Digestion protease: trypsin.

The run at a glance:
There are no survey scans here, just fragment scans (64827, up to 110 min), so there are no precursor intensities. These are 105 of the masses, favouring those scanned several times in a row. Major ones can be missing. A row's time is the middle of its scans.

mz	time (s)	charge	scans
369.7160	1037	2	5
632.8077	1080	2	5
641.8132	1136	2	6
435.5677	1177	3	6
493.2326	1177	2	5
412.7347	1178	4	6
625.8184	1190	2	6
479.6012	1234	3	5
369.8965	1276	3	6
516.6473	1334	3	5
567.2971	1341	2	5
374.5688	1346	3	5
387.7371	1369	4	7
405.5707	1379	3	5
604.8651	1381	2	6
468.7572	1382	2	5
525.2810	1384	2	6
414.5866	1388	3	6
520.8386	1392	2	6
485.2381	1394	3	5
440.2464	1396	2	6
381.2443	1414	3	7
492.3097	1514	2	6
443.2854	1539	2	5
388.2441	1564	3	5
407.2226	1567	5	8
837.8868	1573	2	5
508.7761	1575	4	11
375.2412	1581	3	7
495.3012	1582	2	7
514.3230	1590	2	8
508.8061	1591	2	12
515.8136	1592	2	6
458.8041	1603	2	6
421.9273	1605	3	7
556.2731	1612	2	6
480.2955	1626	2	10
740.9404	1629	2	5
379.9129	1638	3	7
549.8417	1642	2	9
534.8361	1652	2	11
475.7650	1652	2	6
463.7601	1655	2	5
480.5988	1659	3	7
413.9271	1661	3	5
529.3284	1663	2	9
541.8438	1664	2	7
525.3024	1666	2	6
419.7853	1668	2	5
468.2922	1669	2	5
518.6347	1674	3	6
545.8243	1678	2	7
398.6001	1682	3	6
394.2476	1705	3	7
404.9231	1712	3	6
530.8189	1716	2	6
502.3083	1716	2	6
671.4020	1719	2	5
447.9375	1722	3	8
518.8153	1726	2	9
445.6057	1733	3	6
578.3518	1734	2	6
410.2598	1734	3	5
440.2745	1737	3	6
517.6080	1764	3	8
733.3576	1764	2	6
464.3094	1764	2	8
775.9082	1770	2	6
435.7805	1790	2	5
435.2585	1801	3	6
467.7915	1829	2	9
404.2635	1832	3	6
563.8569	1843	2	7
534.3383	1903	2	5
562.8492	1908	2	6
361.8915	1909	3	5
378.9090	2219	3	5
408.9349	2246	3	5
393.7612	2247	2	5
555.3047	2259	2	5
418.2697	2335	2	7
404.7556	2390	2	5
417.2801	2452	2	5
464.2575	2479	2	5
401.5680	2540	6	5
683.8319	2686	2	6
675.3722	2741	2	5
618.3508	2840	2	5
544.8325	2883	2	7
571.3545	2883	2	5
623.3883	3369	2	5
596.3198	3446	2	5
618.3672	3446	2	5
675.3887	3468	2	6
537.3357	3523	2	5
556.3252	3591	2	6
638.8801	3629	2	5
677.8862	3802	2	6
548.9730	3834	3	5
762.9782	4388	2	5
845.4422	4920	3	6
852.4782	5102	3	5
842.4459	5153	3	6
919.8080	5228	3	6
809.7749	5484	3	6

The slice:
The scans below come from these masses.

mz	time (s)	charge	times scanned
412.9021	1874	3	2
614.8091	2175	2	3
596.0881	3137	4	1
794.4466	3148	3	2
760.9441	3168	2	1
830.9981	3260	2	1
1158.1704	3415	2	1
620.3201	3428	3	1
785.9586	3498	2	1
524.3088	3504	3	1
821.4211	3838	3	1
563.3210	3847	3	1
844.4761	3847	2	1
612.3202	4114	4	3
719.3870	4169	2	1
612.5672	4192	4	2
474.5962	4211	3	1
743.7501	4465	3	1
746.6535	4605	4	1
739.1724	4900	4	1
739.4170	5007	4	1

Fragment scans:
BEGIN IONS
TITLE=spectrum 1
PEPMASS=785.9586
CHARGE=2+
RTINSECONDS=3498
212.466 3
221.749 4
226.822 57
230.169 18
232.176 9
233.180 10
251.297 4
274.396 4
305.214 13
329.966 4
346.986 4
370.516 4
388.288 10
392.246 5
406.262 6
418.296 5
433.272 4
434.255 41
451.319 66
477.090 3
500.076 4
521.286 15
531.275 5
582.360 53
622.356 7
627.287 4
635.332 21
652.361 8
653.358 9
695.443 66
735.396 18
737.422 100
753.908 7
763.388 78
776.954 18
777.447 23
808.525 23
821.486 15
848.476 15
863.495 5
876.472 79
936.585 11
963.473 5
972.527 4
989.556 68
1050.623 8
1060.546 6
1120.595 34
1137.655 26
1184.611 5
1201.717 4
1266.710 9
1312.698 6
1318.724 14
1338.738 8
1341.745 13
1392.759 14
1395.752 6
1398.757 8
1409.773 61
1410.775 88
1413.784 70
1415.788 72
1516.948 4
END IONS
Candidate: [+304.2071]-ESNQILMK[+304.2071]
How sure: high, 99%
Matched peaks: [(305.214, "whole tag"), (406.262, "a1"), (434.255, "b1"), (451.319, "y1"), (521.286, "b2"), (582.360, "y2"), (635.332, "b3"), (695.443, "y3"), (735.396, "a4"), (763.388, "b4"), (776.954, "precursor-H2O 2+"), (777.447, "precursor-NH3 2+"), (808.525, "y4"), (848.476, "a5"), (876.472, "b5"), (936.585, "y5"), (972.527, "b6-NH3"), (989.556, "b6"), (1050.623, "y6"), (1120.595, "b7"), (1137.655, "y7")]

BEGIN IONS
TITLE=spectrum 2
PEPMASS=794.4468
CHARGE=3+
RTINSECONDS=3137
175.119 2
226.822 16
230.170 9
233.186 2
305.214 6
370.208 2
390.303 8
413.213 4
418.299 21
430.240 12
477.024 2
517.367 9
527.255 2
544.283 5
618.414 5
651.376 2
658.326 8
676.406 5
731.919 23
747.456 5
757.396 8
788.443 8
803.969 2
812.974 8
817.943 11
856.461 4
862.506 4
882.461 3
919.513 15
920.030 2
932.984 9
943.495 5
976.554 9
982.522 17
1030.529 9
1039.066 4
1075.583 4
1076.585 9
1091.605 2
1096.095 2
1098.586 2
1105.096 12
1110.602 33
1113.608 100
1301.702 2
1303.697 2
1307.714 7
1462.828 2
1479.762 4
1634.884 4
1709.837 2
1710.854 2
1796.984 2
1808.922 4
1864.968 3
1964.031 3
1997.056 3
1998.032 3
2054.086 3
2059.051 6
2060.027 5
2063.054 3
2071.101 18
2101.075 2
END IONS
Candidate: [+304.2071]-IVTEGDK[+304.2071]SSVVNNPTGR
How sure: high, 99%
Matched peaks: [(175.119, "y1"), (305.214, "whole tag"), (390.303, "a1"), (413.213, "y4-NH3"), (418.299, "b1"), (430.240, "y4"), (517.367, "b2"), (527.255, "y5-NH3"), (544.283, "y5"), (618.414, "b3"), (658.326, "y6"), (676.406, "b7 2+"), (731.919, "y11 2+"), (747.456, "b4"), (757.396, "y7"), (788.443, "precursor-H2O 3+"), (803.969, "b10-H2O 2+"), (812.974, "b10 2+"), (817.943, "y13 2+"), (856.461, "y8"), (862.506, "b11 2+"), (882.461, "y14 2+"), (919.513, "b6"), (932.984, "y15 2+"), (943.495, "y9"), (976.554, "b13 2+"), (982.522, "y16 2+"), (1030.529, "y10"), (1462.828, "y11"), (1634.884, "y13"), (1864.968, "y15"), (1964.031, "y16")]

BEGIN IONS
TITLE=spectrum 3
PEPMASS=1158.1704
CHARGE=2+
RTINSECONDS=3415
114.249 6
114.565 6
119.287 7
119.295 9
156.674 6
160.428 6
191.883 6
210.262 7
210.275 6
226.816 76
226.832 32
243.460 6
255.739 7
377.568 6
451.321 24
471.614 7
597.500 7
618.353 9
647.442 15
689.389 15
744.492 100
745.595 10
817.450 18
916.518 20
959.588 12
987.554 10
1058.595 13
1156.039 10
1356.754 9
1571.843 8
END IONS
Candidate: [+304.2071]-AQNAQVAAGQLGGTPPVK[+304.2071]
How sure: high, 99%
Matched peaks: [(451.321, "y1"), (618.353, "b3"), (647.442, "y3"), (689.389, "b4"), (744.492, "y4"), (817.450, "b5"), (916.518, "b6"), (959.588, "y7"), (987.554, "b7"), (1058.595, "b8"), (1356.754, "b11"), (1571.843, "b14")]

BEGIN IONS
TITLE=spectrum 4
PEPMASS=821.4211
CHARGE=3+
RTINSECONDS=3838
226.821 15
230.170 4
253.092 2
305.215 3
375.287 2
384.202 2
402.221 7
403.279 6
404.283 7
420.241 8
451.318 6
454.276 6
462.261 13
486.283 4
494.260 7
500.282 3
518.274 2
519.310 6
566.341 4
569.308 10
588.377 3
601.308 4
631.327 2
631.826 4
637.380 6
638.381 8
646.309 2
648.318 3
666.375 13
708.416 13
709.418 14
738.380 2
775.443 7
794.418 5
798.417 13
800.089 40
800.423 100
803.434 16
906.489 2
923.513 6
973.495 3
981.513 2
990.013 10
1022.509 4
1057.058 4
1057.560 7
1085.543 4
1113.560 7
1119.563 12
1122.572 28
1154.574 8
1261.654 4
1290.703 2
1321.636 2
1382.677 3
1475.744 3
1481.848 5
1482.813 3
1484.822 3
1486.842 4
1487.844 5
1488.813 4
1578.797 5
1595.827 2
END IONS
Candidate: [+304.2071]-DVFHPVFDVDQQGRPVM[+15.9949]R
How sure: fairly high, 90%
Matched peaks: [(305.215, "whole tag"), (402.221, "b4 2+"), (420.241, "b1"), (454.276, "y4-CH4SO"), (462.261, "y8-CH4SO 2+"), (494.260, "y8 2+"), (500.282, "b6 2+"), (518.274, "y4"), (519.310, "b2"), (569.308, "y10-CH4SO 2+"), (601.308, "y10 2+"), (631.327, "b8 2+"), (631.826, "b8 2+ isotope"), (638.381, "a3"), (666.375, "b3"), (738.380, "b10 2+"), (775.443, "a4"), (800.089, "precursor-CH4SO 3+"), (800.423, "precursor-CH4SO 3+ isotope"), (803.434, "b4"), (923.513, "y8-CH4SO"), (1261.654, "b8"), (1475.744, "b10"), (1595.827, "y14-CH4SO")]

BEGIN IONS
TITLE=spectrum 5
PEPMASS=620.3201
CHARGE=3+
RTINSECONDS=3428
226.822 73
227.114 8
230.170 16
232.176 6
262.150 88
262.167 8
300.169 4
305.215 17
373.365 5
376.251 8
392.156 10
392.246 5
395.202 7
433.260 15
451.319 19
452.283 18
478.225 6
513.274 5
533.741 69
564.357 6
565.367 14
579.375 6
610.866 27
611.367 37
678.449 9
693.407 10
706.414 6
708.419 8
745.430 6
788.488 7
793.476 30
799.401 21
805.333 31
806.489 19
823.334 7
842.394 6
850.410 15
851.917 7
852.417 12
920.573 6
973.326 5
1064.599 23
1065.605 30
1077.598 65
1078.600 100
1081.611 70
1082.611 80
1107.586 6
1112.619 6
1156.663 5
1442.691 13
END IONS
Candidate: [+304.2071]-FLIDSRDTETDSR
How sure: high, 99%
Matched peaks: [(262.150, "y2"), (305.215, "whole tag"), (452.283, "b1"), (478.225, "y4"), (533.741, "y9 2+"), (565.367, "b2"), (678.449, "b3"), (793.476, "b4"), (799.401, "b11 2+"), (805.333, "y7-H2O"), (823.334, "y7")]

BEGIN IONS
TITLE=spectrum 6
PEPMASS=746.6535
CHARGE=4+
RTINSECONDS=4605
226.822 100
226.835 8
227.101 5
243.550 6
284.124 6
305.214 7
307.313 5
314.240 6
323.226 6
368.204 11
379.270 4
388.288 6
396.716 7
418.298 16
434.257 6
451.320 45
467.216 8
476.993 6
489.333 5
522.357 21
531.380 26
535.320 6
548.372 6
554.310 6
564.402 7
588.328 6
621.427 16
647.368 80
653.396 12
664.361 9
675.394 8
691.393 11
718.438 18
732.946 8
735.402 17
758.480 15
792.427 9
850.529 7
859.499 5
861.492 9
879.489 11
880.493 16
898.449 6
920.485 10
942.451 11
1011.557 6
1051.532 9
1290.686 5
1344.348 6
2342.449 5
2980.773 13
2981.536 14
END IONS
Candidate: [+304.2071]-MVEAGQMTATVAQNPADIGATGLK[+304.2071] isolated at M+1
How sure: fairly high, 90%
Matched peaks: [(284.124, "internal PAD"), (305.214, "whole tag"), (451.320, "y1"), (535.320, "b2"), (564.402, "y2"), (621.427, "y3"), (664.361, "b3"), (735.402, "b4"), (792.427, "b5"), (850.529, "y6"), (880.493, "y15 2+"), (920.485, "b6"), (1051.532, "b7")]

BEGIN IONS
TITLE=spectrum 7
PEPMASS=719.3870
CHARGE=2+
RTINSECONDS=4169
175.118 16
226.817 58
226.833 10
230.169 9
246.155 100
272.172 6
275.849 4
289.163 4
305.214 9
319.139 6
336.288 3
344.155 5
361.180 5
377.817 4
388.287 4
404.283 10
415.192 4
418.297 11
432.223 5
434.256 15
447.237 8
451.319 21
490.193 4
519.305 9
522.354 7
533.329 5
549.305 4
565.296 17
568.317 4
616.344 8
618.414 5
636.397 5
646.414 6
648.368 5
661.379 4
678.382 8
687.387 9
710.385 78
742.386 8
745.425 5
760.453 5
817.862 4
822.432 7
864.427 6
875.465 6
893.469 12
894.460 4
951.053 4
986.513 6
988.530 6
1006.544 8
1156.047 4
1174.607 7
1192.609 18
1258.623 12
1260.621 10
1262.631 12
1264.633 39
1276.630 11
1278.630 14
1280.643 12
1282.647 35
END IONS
Candidate: [+304.2071]-EM[+15.9949]IQALADAR
How sure: high, 99%
Matched peaks: [(175.118, "y1"), (246.155, "y2"), (305.214, "whole tag"), (344.155, "y3-NH3"), (361.180, "y3"), (415.192, "y4-NH3"), (432.223, "y4"), (434.256, "b1"), (616.344, "y6"), (687.387, "precursor-CH4SO 2+"), (710.385, "precursor-H2O 2+"), (822.432, "b4"), (875.465, "b5-H2O"), (893.469, "b5"), (986.513, "y9-H2O"), (988.530, "b6-H2O"), (1006.544, "b6"), (1174.607, "b8-H2O"), (1192.609, "b8")]

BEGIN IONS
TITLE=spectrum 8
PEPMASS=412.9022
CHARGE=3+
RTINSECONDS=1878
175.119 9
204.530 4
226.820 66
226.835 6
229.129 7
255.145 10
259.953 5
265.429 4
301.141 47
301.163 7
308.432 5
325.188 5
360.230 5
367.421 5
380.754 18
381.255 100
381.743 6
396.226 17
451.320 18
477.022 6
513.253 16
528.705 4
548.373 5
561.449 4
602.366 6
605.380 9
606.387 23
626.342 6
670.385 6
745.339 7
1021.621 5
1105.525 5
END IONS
Candidate: no reliable match

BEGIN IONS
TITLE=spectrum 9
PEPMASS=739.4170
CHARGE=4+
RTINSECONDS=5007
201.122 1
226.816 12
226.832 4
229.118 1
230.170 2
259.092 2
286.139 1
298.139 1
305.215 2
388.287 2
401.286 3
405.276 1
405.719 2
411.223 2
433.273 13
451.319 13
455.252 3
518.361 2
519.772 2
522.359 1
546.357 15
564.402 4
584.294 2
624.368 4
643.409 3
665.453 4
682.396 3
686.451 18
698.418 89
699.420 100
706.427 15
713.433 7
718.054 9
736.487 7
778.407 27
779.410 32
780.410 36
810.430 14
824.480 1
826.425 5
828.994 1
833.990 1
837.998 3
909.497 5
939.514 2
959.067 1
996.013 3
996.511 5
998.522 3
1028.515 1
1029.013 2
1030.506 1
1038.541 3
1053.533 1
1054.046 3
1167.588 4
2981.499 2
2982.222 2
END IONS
Candidate: [+304.2071]-FTAEGVQ[+0.9840]EIDYK[+304.2071]DIATLK[+304.2071]
How sure: fairly high, 90%
Matched peaks: [(305.215, "whole tag"), (451.319, "y1"), (564.402, "y2"), (624.368, "b3"), (665.453, "y3"), (736.487, "y4"), (810.430, "b5"), (828.994, "y9-H2O 2+"), (837.998, "y9 2+"), (909.497, "b6"), (959.067, "y11 2+"), (1038.541, "b7"), (1167.588, "b8")]

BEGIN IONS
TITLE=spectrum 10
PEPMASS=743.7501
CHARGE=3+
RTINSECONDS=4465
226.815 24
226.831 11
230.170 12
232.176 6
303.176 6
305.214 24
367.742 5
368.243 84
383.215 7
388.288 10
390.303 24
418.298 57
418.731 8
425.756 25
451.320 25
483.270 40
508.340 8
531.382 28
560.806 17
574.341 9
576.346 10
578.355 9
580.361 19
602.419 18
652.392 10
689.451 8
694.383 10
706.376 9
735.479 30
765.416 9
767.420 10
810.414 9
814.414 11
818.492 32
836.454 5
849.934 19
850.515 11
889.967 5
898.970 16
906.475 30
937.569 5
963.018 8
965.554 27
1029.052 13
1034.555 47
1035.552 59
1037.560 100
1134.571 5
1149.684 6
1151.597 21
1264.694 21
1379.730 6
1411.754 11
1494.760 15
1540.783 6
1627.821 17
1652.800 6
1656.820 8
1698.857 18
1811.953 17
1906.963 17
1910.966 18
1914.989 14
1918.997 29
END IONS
Candidate: [+304.2071]-IIASEFLADDDQRK[+304.2071]
How sure: high, 99%
Matched peaks: [(305.214, "whole tag"), (368.243, "y3 2+"), (390.303, "a1"), (418.298, "b1"), (425.756, "y4 2+"), (451.320, "y1"), (483.270, "y5 2+"), (531.382, "b2"), (602.419, "b3"), (689.451, "b4"), (706.376, "y9 2+"), (735.479, "y3"), (814.414, "y11 2+"), (818.492, "b5"), (849.934, "y12 2+"), (889.967, "b13 2+"), (906.475, "y13 2+"), (937.569, "a6"), (965.554, "b6"), (1134.571, "y7-NH3"), (1149.684, "b8"), (1151.597, "y7"), (1379.730, "b10"), (1411.754, "y9"), (1494.760, "b11"), (1540.783, "y10"), (1627.821, "y11"), (1698.857, "y12"), (1811.953, "y13")]

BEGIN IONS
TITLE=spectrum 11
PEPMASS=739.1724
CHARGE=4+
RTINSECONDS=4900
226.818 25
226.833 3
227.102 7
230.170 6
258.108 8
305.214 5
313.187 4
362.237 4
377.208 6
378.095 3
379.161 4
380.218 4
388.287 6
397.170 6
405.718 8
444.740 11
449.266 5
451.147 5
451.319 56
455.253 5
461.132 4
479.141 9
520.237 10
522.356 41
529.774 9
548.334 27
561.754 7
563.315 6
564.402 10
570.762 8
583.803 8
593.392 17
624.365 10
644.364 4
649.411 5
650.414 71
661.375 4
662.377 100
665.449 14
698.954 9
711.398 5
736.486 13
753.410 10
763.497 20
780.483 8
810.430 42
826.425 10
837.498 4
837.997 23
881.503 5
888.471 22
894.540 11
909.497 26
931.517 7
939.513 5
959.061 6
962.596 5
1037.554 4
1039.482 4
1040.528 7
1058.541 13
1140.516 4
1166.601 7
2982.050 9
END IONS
Relative to scan 9, this peptide measures about 0.98 Da lighter. The peaks in common include scan 9's b5, b6, y1, y2, y3, y4, y9 2+ and y11 2+. Shifted by that mass: scan 9's b7 to 1037.554, b8 to 1166.601.
Candidate: [+304.2071]-FTAEGVQEIDYK[+304.2071]DIATLK[+304.2071]
How sure: high, 99%
Matched peaks: [(258.108, "internal AEG"), (305.214, "whole tag"), (451.319, "y1"), (564.402, "y2"), (624.365, "b3"), (665.449, "y3"), (698.954, "y7 2+"), (711.398, "internal DYK[+304.2071]"), (736.486, "y4"), (753.410, "b4"), (780.483, "y8 2+"), (810.430, "b5"), (826.425, "internal DYK[+304.2071]D"), (837.997, "y9 2+"), (881.503, "a6"), (894.540, "y10 2+"), (909.497, "b6"), (959.061, "y11 2+"), (1037.554, "b7"), (1166.601, "b8")]

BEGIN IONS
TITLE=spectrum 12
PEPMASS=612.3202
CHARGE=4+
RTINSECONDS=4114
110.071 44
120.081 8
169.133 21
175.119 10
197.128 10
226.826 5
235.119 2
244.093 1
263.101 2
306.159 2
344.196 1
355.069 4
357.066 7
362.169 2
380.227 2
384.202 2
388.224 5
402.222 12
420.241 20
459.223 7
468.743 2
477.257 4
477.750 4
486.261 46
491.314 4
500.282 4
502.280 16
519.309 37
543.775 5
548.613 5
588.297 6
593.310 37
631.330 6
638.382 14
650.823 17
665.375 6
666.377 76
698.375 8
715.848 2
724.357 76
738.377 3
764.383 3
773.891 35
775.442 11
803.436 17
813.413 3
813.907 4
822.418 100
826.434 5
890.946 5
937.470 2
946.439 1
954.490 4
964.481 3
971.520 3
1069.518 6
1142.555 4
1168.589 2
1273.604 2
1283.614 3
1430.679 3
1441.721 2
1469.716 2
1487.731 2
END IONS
Compared with scan 4, this peptide measures about 15.99 Da lighter. The peaks in common include that scan's b1, b2, b3, b4, b4 2+, b6 2+, b8 2+ and b10 2+. Shifted by that mass, divided by the ion's charge: that scan's y4 to 502.280, y8 2+ to 486.261, y10 2+ to 593.310.
Candidate: [+304.2071]-DVFHPVFDVDQQGRPVMR
How sure: high, 99%
Matched peaks: [(110.071, "imm. H"), (120.081, "imm. F"), (169.133, "internal PV-CO"), (175.119, "y1"), (197.128, "internal PV"), (235.119, "internal HP"), (244.093, "internal DQ"), (263.101, "internal FD"), (306.159, "y2"), (344.196, "internal PVF"), (362.169, "internal VFD"), (384.202, "internal VFH"), (402.222, "b4 2+"), (420.241, "b1"), (459.223, "internal PVFD"), (477.750, "y8-NH3 2+"), (486.261, "y8 2+"), (491.314, "a2"), (500.282, "b6 2+"), (502.280, "y4"), (519.309, "b2"), (543.775, "y9 2+"), (548.613, "y14 3+"), (593.310, "y10 2+"), (631.330, "b8 2+"), (638.382, "a3"), (650.823, "y11 2+"), (666.377, "b3"), (698.375, "y6-NH3"), (715.848, "y12-NH3 2+"), (724.357, "y12 2+"), (738.377, "b10 2+"), (773.891, "y13 2+"), (775.442, "a4"), (803.436, "b4"), (813.413, "y14-H2O 2+"), (813.907, "y14-NH3 2+"), (822.418, "y14 2+"), (826.434, "y7-NH3"), (890.946, "y15 2+"), (954.490, "y8-NH3"), (964.481, "y16 2+"), (971.520, "y8"), (1069.518, "y9-NH3"), (1168.589, "y10-NH3"), (1283.614, "y11-NH3"), (1430.679, "y12-NH3")]

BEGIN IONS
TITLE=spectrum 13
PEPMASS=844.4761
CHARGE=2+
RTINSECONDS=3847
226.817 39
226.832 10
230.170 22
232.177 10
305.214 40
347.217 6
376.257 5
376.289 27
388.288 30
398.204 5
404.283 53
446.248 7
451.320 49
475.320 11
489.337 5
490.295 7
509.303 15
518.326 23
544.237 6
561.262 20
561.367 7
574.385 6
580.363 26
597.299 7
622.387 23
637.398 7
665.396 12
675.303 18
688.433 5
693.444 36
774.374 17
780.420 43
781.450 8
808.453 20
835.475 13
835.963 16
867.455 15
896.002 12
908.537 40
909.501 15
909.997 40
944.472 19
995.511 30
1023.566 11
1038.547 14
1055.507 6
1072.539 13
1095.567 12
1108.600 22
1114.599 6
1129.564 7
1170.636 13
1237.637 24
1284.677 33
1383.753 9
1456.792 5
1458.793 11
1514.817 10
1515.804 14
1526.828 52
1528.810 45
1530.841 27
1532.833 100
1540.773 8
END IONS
Candidate: [+304.2071]-VNFDSQLEK[+304.2071]
How sure: high, 99%
Matched peaks: [(305.214, "whole tag"), (376.289, "a1"), (404.283, "b1"), (451.320, "y1"), (518.326, "b2"), (580.363, "y2"), (637.398, "a3"), (665.396, "b3"), (693.444, "y3"), (780.420, "b4"), (835.475, "precursor-H2O 2+"), (835.963, "precursor-NH3 2+"), (867.455, "b5"), (908.537, "y5"), (995.511, "b6"), (1023.566, "y6"), (1108.600, "b7"), (1170.636, "y7"), (1237.637, "b8"), (1284.677, "y8")]

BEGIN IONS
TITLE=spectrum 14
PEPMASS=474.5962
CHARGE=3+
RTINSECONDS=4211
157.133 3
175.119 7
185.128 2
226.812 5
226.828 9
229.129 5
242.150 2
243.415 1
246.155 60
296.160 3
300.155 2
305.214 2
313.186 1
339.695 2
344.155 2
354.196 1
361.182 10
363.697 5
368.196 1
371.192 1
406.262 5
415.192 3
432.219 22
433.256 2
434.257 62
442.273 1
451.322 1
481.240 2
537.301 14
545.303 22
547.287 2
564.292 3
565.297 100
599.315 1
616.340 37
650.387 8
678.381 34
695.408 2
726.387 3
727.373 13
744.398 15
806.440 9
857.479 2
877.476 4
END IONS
Against scan 7, this peptide measures about 15.99 Da lighter. Shared peaks include scan 7's b1, y1, y2, y3, y4 and y6. Moved by the same mass: that scan's b4 to 806.440, b5 to 877.476.
Candidate: [+304.2071]-EMIQALADAR
How sure: high, 99%
Matched peaks: [(157.133, "internal AL-CO"), (175.119, "y1"), (185.128, "internal AL"), (229.129, "y2-NH3"), (242.150, "internal IQ"), (246.155, "y2"), (300.155, "internal LAD"), (305.214, "whole tag"), (313.186, "internal IQA"), (344.155, "y3-NH3"), (361.182, "y3"), (363.697, "y7-H2O 2+"), (371.192, "internal ALAD"), (406.262, "a1"), (415.192, "y4-NH3"), (432.219, "y4"), (434.257, "b1"), (537.301, "a2"), (545.303, "y5"), (547.287, "b2-H2O"), (565.297, "b2"), (599.315, "y6-NH3"), (616.340, "y6"), (650.387, "a3"), (678.381, "b3"), (726.387, "y7-H2O"), (727.373, "y7-NH3"), (744.398, "y7"), (806.440, "b4"), (857.479, "y8"), (877.476, "b5")]

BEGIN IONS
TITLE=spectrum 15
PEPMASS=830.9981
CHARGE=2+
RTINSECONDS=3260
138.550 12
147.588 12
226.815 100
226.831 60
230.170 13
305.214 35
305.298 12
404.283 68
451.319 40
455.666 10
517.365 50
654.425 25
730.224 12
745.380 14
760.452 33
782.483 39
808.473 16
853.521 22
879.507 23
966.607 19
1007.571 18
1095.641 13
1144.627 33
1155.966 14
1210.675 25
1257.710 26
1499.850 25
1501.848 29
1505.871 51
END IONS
Candidate: [+304.2071]-VIHQALEDK[+304.2071]
How sure: high, 99%
Matched peaks: [(305.214, "whole tag"), (404.283, "b1"), (451.319, "y1"), (517.365, "b2"), (654.425, "b3"), (782.483, "b4"), (808.473, "y4"), (853.521, "b5"), (879.507, "y5"), (966.607, "b6"), (1007.571, "y6"), (1095.641, "b7"), (1144.627, "y7"), (1210.675, "b8"), (1257.710, "y8")]

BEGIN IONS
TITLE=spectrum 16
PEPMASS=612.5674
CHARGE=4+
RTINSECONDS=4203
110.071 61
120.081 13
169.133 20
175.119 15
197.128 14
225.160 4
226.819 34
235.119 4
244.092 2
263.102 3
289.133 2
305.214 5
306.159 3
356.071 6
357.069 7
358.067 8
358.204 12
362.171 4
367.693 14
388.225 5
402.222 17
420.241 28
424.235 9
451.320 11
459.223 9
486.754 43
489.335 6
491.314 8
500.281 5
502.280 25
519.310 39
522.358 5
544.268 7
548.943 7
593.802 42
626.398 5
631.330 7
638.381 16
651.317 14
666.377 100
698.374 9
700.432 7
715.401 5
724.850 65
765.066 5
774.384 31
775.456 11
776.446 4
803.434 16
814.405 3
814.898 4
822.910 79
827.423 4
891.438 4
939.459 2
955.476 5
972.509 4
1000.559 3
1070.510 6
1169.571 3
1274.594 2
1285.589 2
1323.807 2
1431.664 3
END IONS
Relative to scan 12, this peptide measures about 0.99 Da heavier. The peaks in common include scan 12's b3, b4, b4 2+, b6 2+, b8 2+, y1, y2 and y4. Moved by the same mass, divided by the ion's charge: that scan's y8 to 972.509, y8 2+ to 486.754, y9 2+ to 544.268, y10 2+ to 593.802, y11 2+ to 651.317.
Candidate: [+304.2071]-DVFHPVFDVDQQ[+0.9840]GRPVMR
How sure: fairly high, 95%
Matched peaks: [(110.071, "imm. H"), (120.081, "imm. F"), (169.133, "internal PV-CO"), (175.119, "y1"), (197.128, "internal PV"), (235.119, "internal HP"), (244.092, "internal DQ"), (263.102, "internal FD"), (289.133, "y2-NH3"), (305.214, "whole tag"), (306.159, "y2"), (358.204, "y6 2+"), (362.171, "internal VFD"), (402.222, "b4 2+"), (420.241, "b1"), (459.223, "internal PVFD"), (486.754, "y8 2+"), (491.314, "a2"), (500.281, "b6 2+"), (502.280, "y4"), (519.310, "b2"), (544.268, "y9 2+"), (548.943, "y14 3+"), (593.802, "y10 2+"), (631.330, "b8 2+"), (638.381, "a3"), (651.317, "y11 2+"), (666.377, "b3"), (698.374, "y6-NH3"), (715.401, "y6"), (724.850, "y12 2+"), (774.384, "y13 2+"), (803.434, "b4"), (822.910, "y14 2+"), (827.423, "y7-NH3"), (891.438, "y15 2+"), (955.476, "y8-NH3"), (972.509, "y8"), (1070.510, "y9-NH3"), (1169.571, "y10-NH3"), (1431.664, "y12-NH3")]

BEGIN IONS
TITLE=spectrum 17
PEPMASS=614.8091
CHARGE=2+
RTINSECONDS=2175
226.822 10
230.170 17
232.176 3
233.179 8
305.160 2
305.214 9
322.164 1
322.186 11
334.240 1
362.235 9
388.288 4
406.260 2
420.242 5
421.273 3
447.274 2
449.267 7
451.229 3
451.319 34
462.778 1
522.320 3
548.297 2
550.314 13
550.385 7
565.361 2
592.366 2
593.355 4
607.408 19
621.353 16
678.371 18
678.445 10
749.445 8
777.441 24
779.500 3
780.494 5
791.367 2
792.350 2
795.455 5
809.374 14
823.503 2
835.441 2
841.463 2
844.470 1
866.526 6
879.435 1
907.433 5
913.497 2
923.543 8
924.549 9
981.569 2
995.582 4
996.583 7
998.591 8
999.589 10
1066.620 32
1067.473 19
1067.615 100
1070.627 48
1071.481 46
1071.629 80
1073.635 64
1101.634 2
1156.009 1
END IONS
Candidate: [+304.2071]-DQTEEFR
How sure: low, 45%
Matched peaks: [(305.160, "y2-NH3"), (305.214, "whole tag"), (322.186, "y2"), (420.242, "b1"), (451.229, "y3"), (548.297, "b2"), (621.353, "a3"), (791.367, "y6-H2O"), (792.350, "y6-NH3"), (809.374, "y6"), (879.435, "a5"), (907.433, "b5")]

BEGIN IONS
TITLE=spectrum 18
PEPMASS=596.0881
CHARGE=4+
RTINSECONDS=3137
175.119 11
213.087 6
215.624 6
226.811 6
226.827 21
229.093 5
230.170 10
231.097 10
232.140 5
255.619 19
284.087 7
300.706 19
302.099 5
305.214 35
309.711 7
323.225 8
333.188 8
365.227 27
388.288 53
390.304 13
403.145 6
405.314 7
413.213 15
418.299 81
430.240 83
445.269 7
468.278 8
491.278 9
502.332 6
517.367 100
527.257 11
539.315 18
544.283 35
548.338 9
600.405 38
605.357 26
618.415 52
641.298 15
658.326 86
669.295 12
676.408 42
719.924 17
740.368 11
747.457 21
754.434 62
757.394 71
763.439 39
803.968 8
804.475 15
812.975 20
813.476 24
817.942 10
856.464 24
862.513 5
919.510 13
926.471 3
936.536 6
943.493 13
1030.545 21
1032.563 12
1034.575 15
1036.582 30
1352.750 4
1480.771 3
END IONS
The same neutral mass as scan 2, in a different charge state and at about the same time. The peaks in common include that scan's y1, y4, y5, y6, y7, y8, y9 and y13 2+.
Candidate: [+304.2071]-IVTEGDK[+304.2071]SSVVNNPTGR
How sure: high, 99%
Matched peaks: [(175.119, "y1"), (213.087, "internal TE-H2O"), (215.624, "y4 2+"), (229.093, "internal NN"), (231.097, "internal TE"), (232.140, "y2"), (284.087, "internal EGD-H2O"), (302.099, "internal EGD"), (305.214, "whole tag"), (333.188, "y3"), (390.304, "a1"), (403.145, "internal TEGD"), (413.213, "y4-NH3"), (418.299, "b1"), (430.240, "y4"), (517.367, "b2"), (527.257, "y5-NH3"), (544.283, "y5"), (548.338, "internal DK[+304.2071]"), (600.405, "b3-H2O"), (605.357, "internal GDK[+304.2071]"), (618.415, "b3"), (641.298, "y6-NH3"), (658.326, "y6"), (676.408, "b7 2+"), (719.924, "b8 2+"), (740.368, "y7-NH3"), (747.457, "b4"), (754.434, "b9-H2O 2+"), (757.394, "y7"), (763.439, "b9 2+"), (803.968, "b10-H2O 2+"), (804.475, "b5"), (812.975, "b10 2+"), (813.476, "b10 2+ isotope"), (817.942, "y13 2+"), (856.464, "y8"), (862.513, "b11 2+"), (919.510, "b6"), (926.471, "y9-NH3"), (943.493, "y9")]

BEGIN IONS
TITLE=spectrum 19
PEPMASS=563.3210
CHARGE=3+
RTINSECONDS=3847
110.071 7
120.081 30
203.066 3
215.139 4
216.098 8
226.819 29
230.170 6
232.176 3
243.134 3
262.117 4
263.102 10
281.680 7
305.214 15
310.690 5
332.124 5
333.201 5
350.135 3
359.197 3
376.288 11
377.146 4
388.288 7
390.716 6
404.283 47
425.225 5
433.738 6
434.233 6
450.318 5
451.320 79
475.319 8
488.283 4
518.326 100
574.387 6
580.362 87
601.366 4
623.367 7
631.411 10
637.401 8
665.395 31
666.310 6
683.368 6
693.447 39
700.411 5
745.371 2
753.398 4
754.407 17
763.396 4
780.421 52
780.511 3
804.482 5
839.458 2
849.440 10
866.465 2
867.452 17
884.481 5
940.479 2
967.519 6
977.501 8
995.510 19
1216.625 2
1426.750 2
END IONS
Same neutral mass as scan 13, in a different charge state and at about the same time. Recurring here: scan 13's b2, b3, b4, b5, b6, y1, y2 and y3.
Candidate: [+304.2071]-VNFDSQLEK[+304.2071]
How sure: high, 99%
Matched peaks: [(120.081, "imm. F"), (203.066, "internal DS"), (215.139, "internal LE-CO"), (216.098, "internal SQ"), (243.134, "internal LE"), (262.117, "internal NF"), (263.102, "internal FD"), (281.680, "y2-H2O 2+"), (305.214, "whole tag"), (332.124, "internal FDS-H2O"), (350.135, "internal FDS"), (376.288, "a1"), (377.146, "internal NFD"), (404.283, "b1"), (451.320, "y1"), (518.326, "b2"), (580.362, "y2"), (637.401, "a3"), (665.395, "b3"), (693.447, "y3"), (763.396, "b4-NH3"), (780.421, "b4"), (804.482, "y4-NH3"), (839.458, "a5"), (849.440, "b5-H2O"), (867.452, "b5"), (967.519, "a6"), (977.501, "b6-H2O"), (995.510, "b6")]
Probably co-isolated: [+304.2071]-VAVGVNNQLELAR/3 at m/z 563.00, with b2 475.319, y4 488.283, b3 574.387, y5 601.366, b4 631.411

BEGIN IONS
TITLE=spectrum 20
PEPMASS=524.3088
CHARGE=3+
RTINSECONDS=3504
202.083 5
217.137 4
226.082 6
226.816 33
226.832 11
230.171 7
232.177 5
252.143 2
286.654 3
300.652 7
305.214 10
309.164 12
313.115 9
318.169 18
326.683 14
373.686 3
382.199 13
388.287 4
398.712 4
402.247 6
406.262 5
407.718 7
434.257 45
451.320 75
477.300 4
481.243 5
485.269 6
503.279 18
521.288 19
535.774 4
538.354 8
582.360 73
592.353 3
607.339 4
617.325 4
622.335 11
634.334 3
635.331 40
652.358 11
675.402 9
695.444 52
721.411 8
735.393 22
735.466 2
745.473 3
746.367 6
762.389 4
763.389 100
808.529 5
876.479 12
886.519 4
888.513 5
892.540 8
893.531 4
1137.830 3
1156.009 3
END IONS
Same neutral mass as scan 1, at another charge and at about the same time. The peaks in common include scan 1's b2, b3, b4, b5, y1, y2, y3 and y4.
Candidate: [+304.2071]-ESNQILMK[+304.2071]
How sure: high, 99%
Matched peaks: [(202.083, "internal SN"), (305.214, "whole tag"), (406.262, "a1"), (434.257, "b1"), (451.320, "y1"), (503.279, "b2-H2O"), (521.288, "b2"), (582.360, "y2"), (607.339, "a3"), (617.325, "b3-H2O"), (635.331, "b3"), (695.444, "y3"), (735.393, "a4"), (746.367, "b4-NH3"), (763.389, "b4"), (808.529, "y4"), (876.479, "b5")]

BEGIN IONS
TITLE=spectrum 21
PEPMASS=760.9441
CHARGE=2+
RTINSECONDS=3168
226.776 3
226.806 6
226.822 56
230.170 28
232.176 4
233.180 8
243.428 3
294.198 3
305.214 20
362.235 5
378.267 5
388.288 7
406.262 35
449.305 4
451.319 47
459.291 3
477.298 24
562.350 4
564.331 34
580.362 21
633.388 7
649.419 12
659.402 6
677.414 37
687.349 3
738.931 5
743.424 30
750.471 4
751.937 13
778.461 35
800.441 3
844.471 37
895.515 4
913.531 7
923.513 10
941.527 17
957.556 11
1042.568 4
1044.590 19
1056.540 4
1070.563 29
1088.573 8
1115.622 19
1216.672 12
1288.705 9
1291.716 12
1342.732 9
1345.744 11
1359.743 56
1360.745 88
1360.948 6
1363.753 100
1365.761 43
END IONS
Candidate: [+304.2071]-TASLTYEK[+304.2071]
How sure: high, 99%
Matched peaks: [(305.214, "whole tag"), (378.267, "a1"), (406.262, "b1"), (449.305, "a2"), (451.319, "y1"), (459.291, "b2-H2O"), (477.298, "b2"), (562.350, "y2-H2O"), (564.331, "b3"), (580.362, "y2"), (649.419, "a4"), (659.402, "b4-H2O"), (677.414, "b4"), (743.424, "y3"), (750.471, "a5"), (751.937, "precursor-H2O 2+"), (778.461, "b5"), (844.471, "y4"), (913.531, "a6"), (923.513, "b6-H2O"), (941.527, "b6"), (957.556, "y5"), (1042.568, "a7"), (1044.590, "y6"), (1070.563, "b7"), (1115.622, "y7")]

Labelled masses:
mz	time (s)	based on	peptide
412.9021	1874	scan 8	unknown
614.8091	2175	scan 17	[+304.2071]-DQTEEFR (only a guess)
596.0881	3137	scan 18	[+304.2071]-IVTEGDK[+304.2071]SSVVNNPTGR
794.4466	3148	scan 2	[+304.2071]-IVTEGDK[+304.2071]SSVVNNPTGR
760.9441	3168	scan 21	[+304.2071]-TASLTYEK[+304.2071]
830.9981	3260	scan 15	[+304.2071]-VIHQALEDK[+304.2071]
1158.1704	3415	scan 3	[+304.2071]-AQNAQVAAGQLGGTPPVK[+304.2071]
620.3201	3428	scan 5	[+304.2071]-FLIDSRDTETDSR
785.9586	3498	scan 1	[+304.2071]-ESNQILMK[+304.2071]
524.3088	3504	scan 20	[+304.2071]-ESNQILMK[+304.2071]
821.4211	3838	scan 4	[+304.2071]-DVFHPVFDVDQQGRPVM[+15.9949]R
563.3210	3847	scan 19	[+304.2071]-VNFDSQLEK[+304.2071]
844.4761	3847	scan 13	[+304.2071]-VNFDSQLEK[+304.2071]
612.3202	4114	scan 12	[+304.2071]-DVFHPVFDVDQQGRPVMR
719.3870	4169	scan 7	[+304.2071]-EM[+15.9949]IQALADAR
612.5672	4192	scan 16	[+304.2071]-DVFHPVFDVDQQ[+0.9840]GRPVMR
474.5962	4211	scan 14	[+304.2071]-EMIQALADAR
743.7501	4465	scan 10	[+304.2071]-IIASEFLADDDQRK[+304.2071]
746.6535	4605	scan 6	[+304.2071]-MVEAGQMTATVAQNPADIGATGLK[+304.2071] isolated at M+1
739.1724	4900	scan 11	[+304.2071]-FTAEGVQEIDYK[+304.2071]DIATLK[+304.2071]
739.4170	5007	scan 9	[+304.2071]-FTAEGVQ[+0.9840]EIDYK[+304.2071]DIATLK[+304.2071]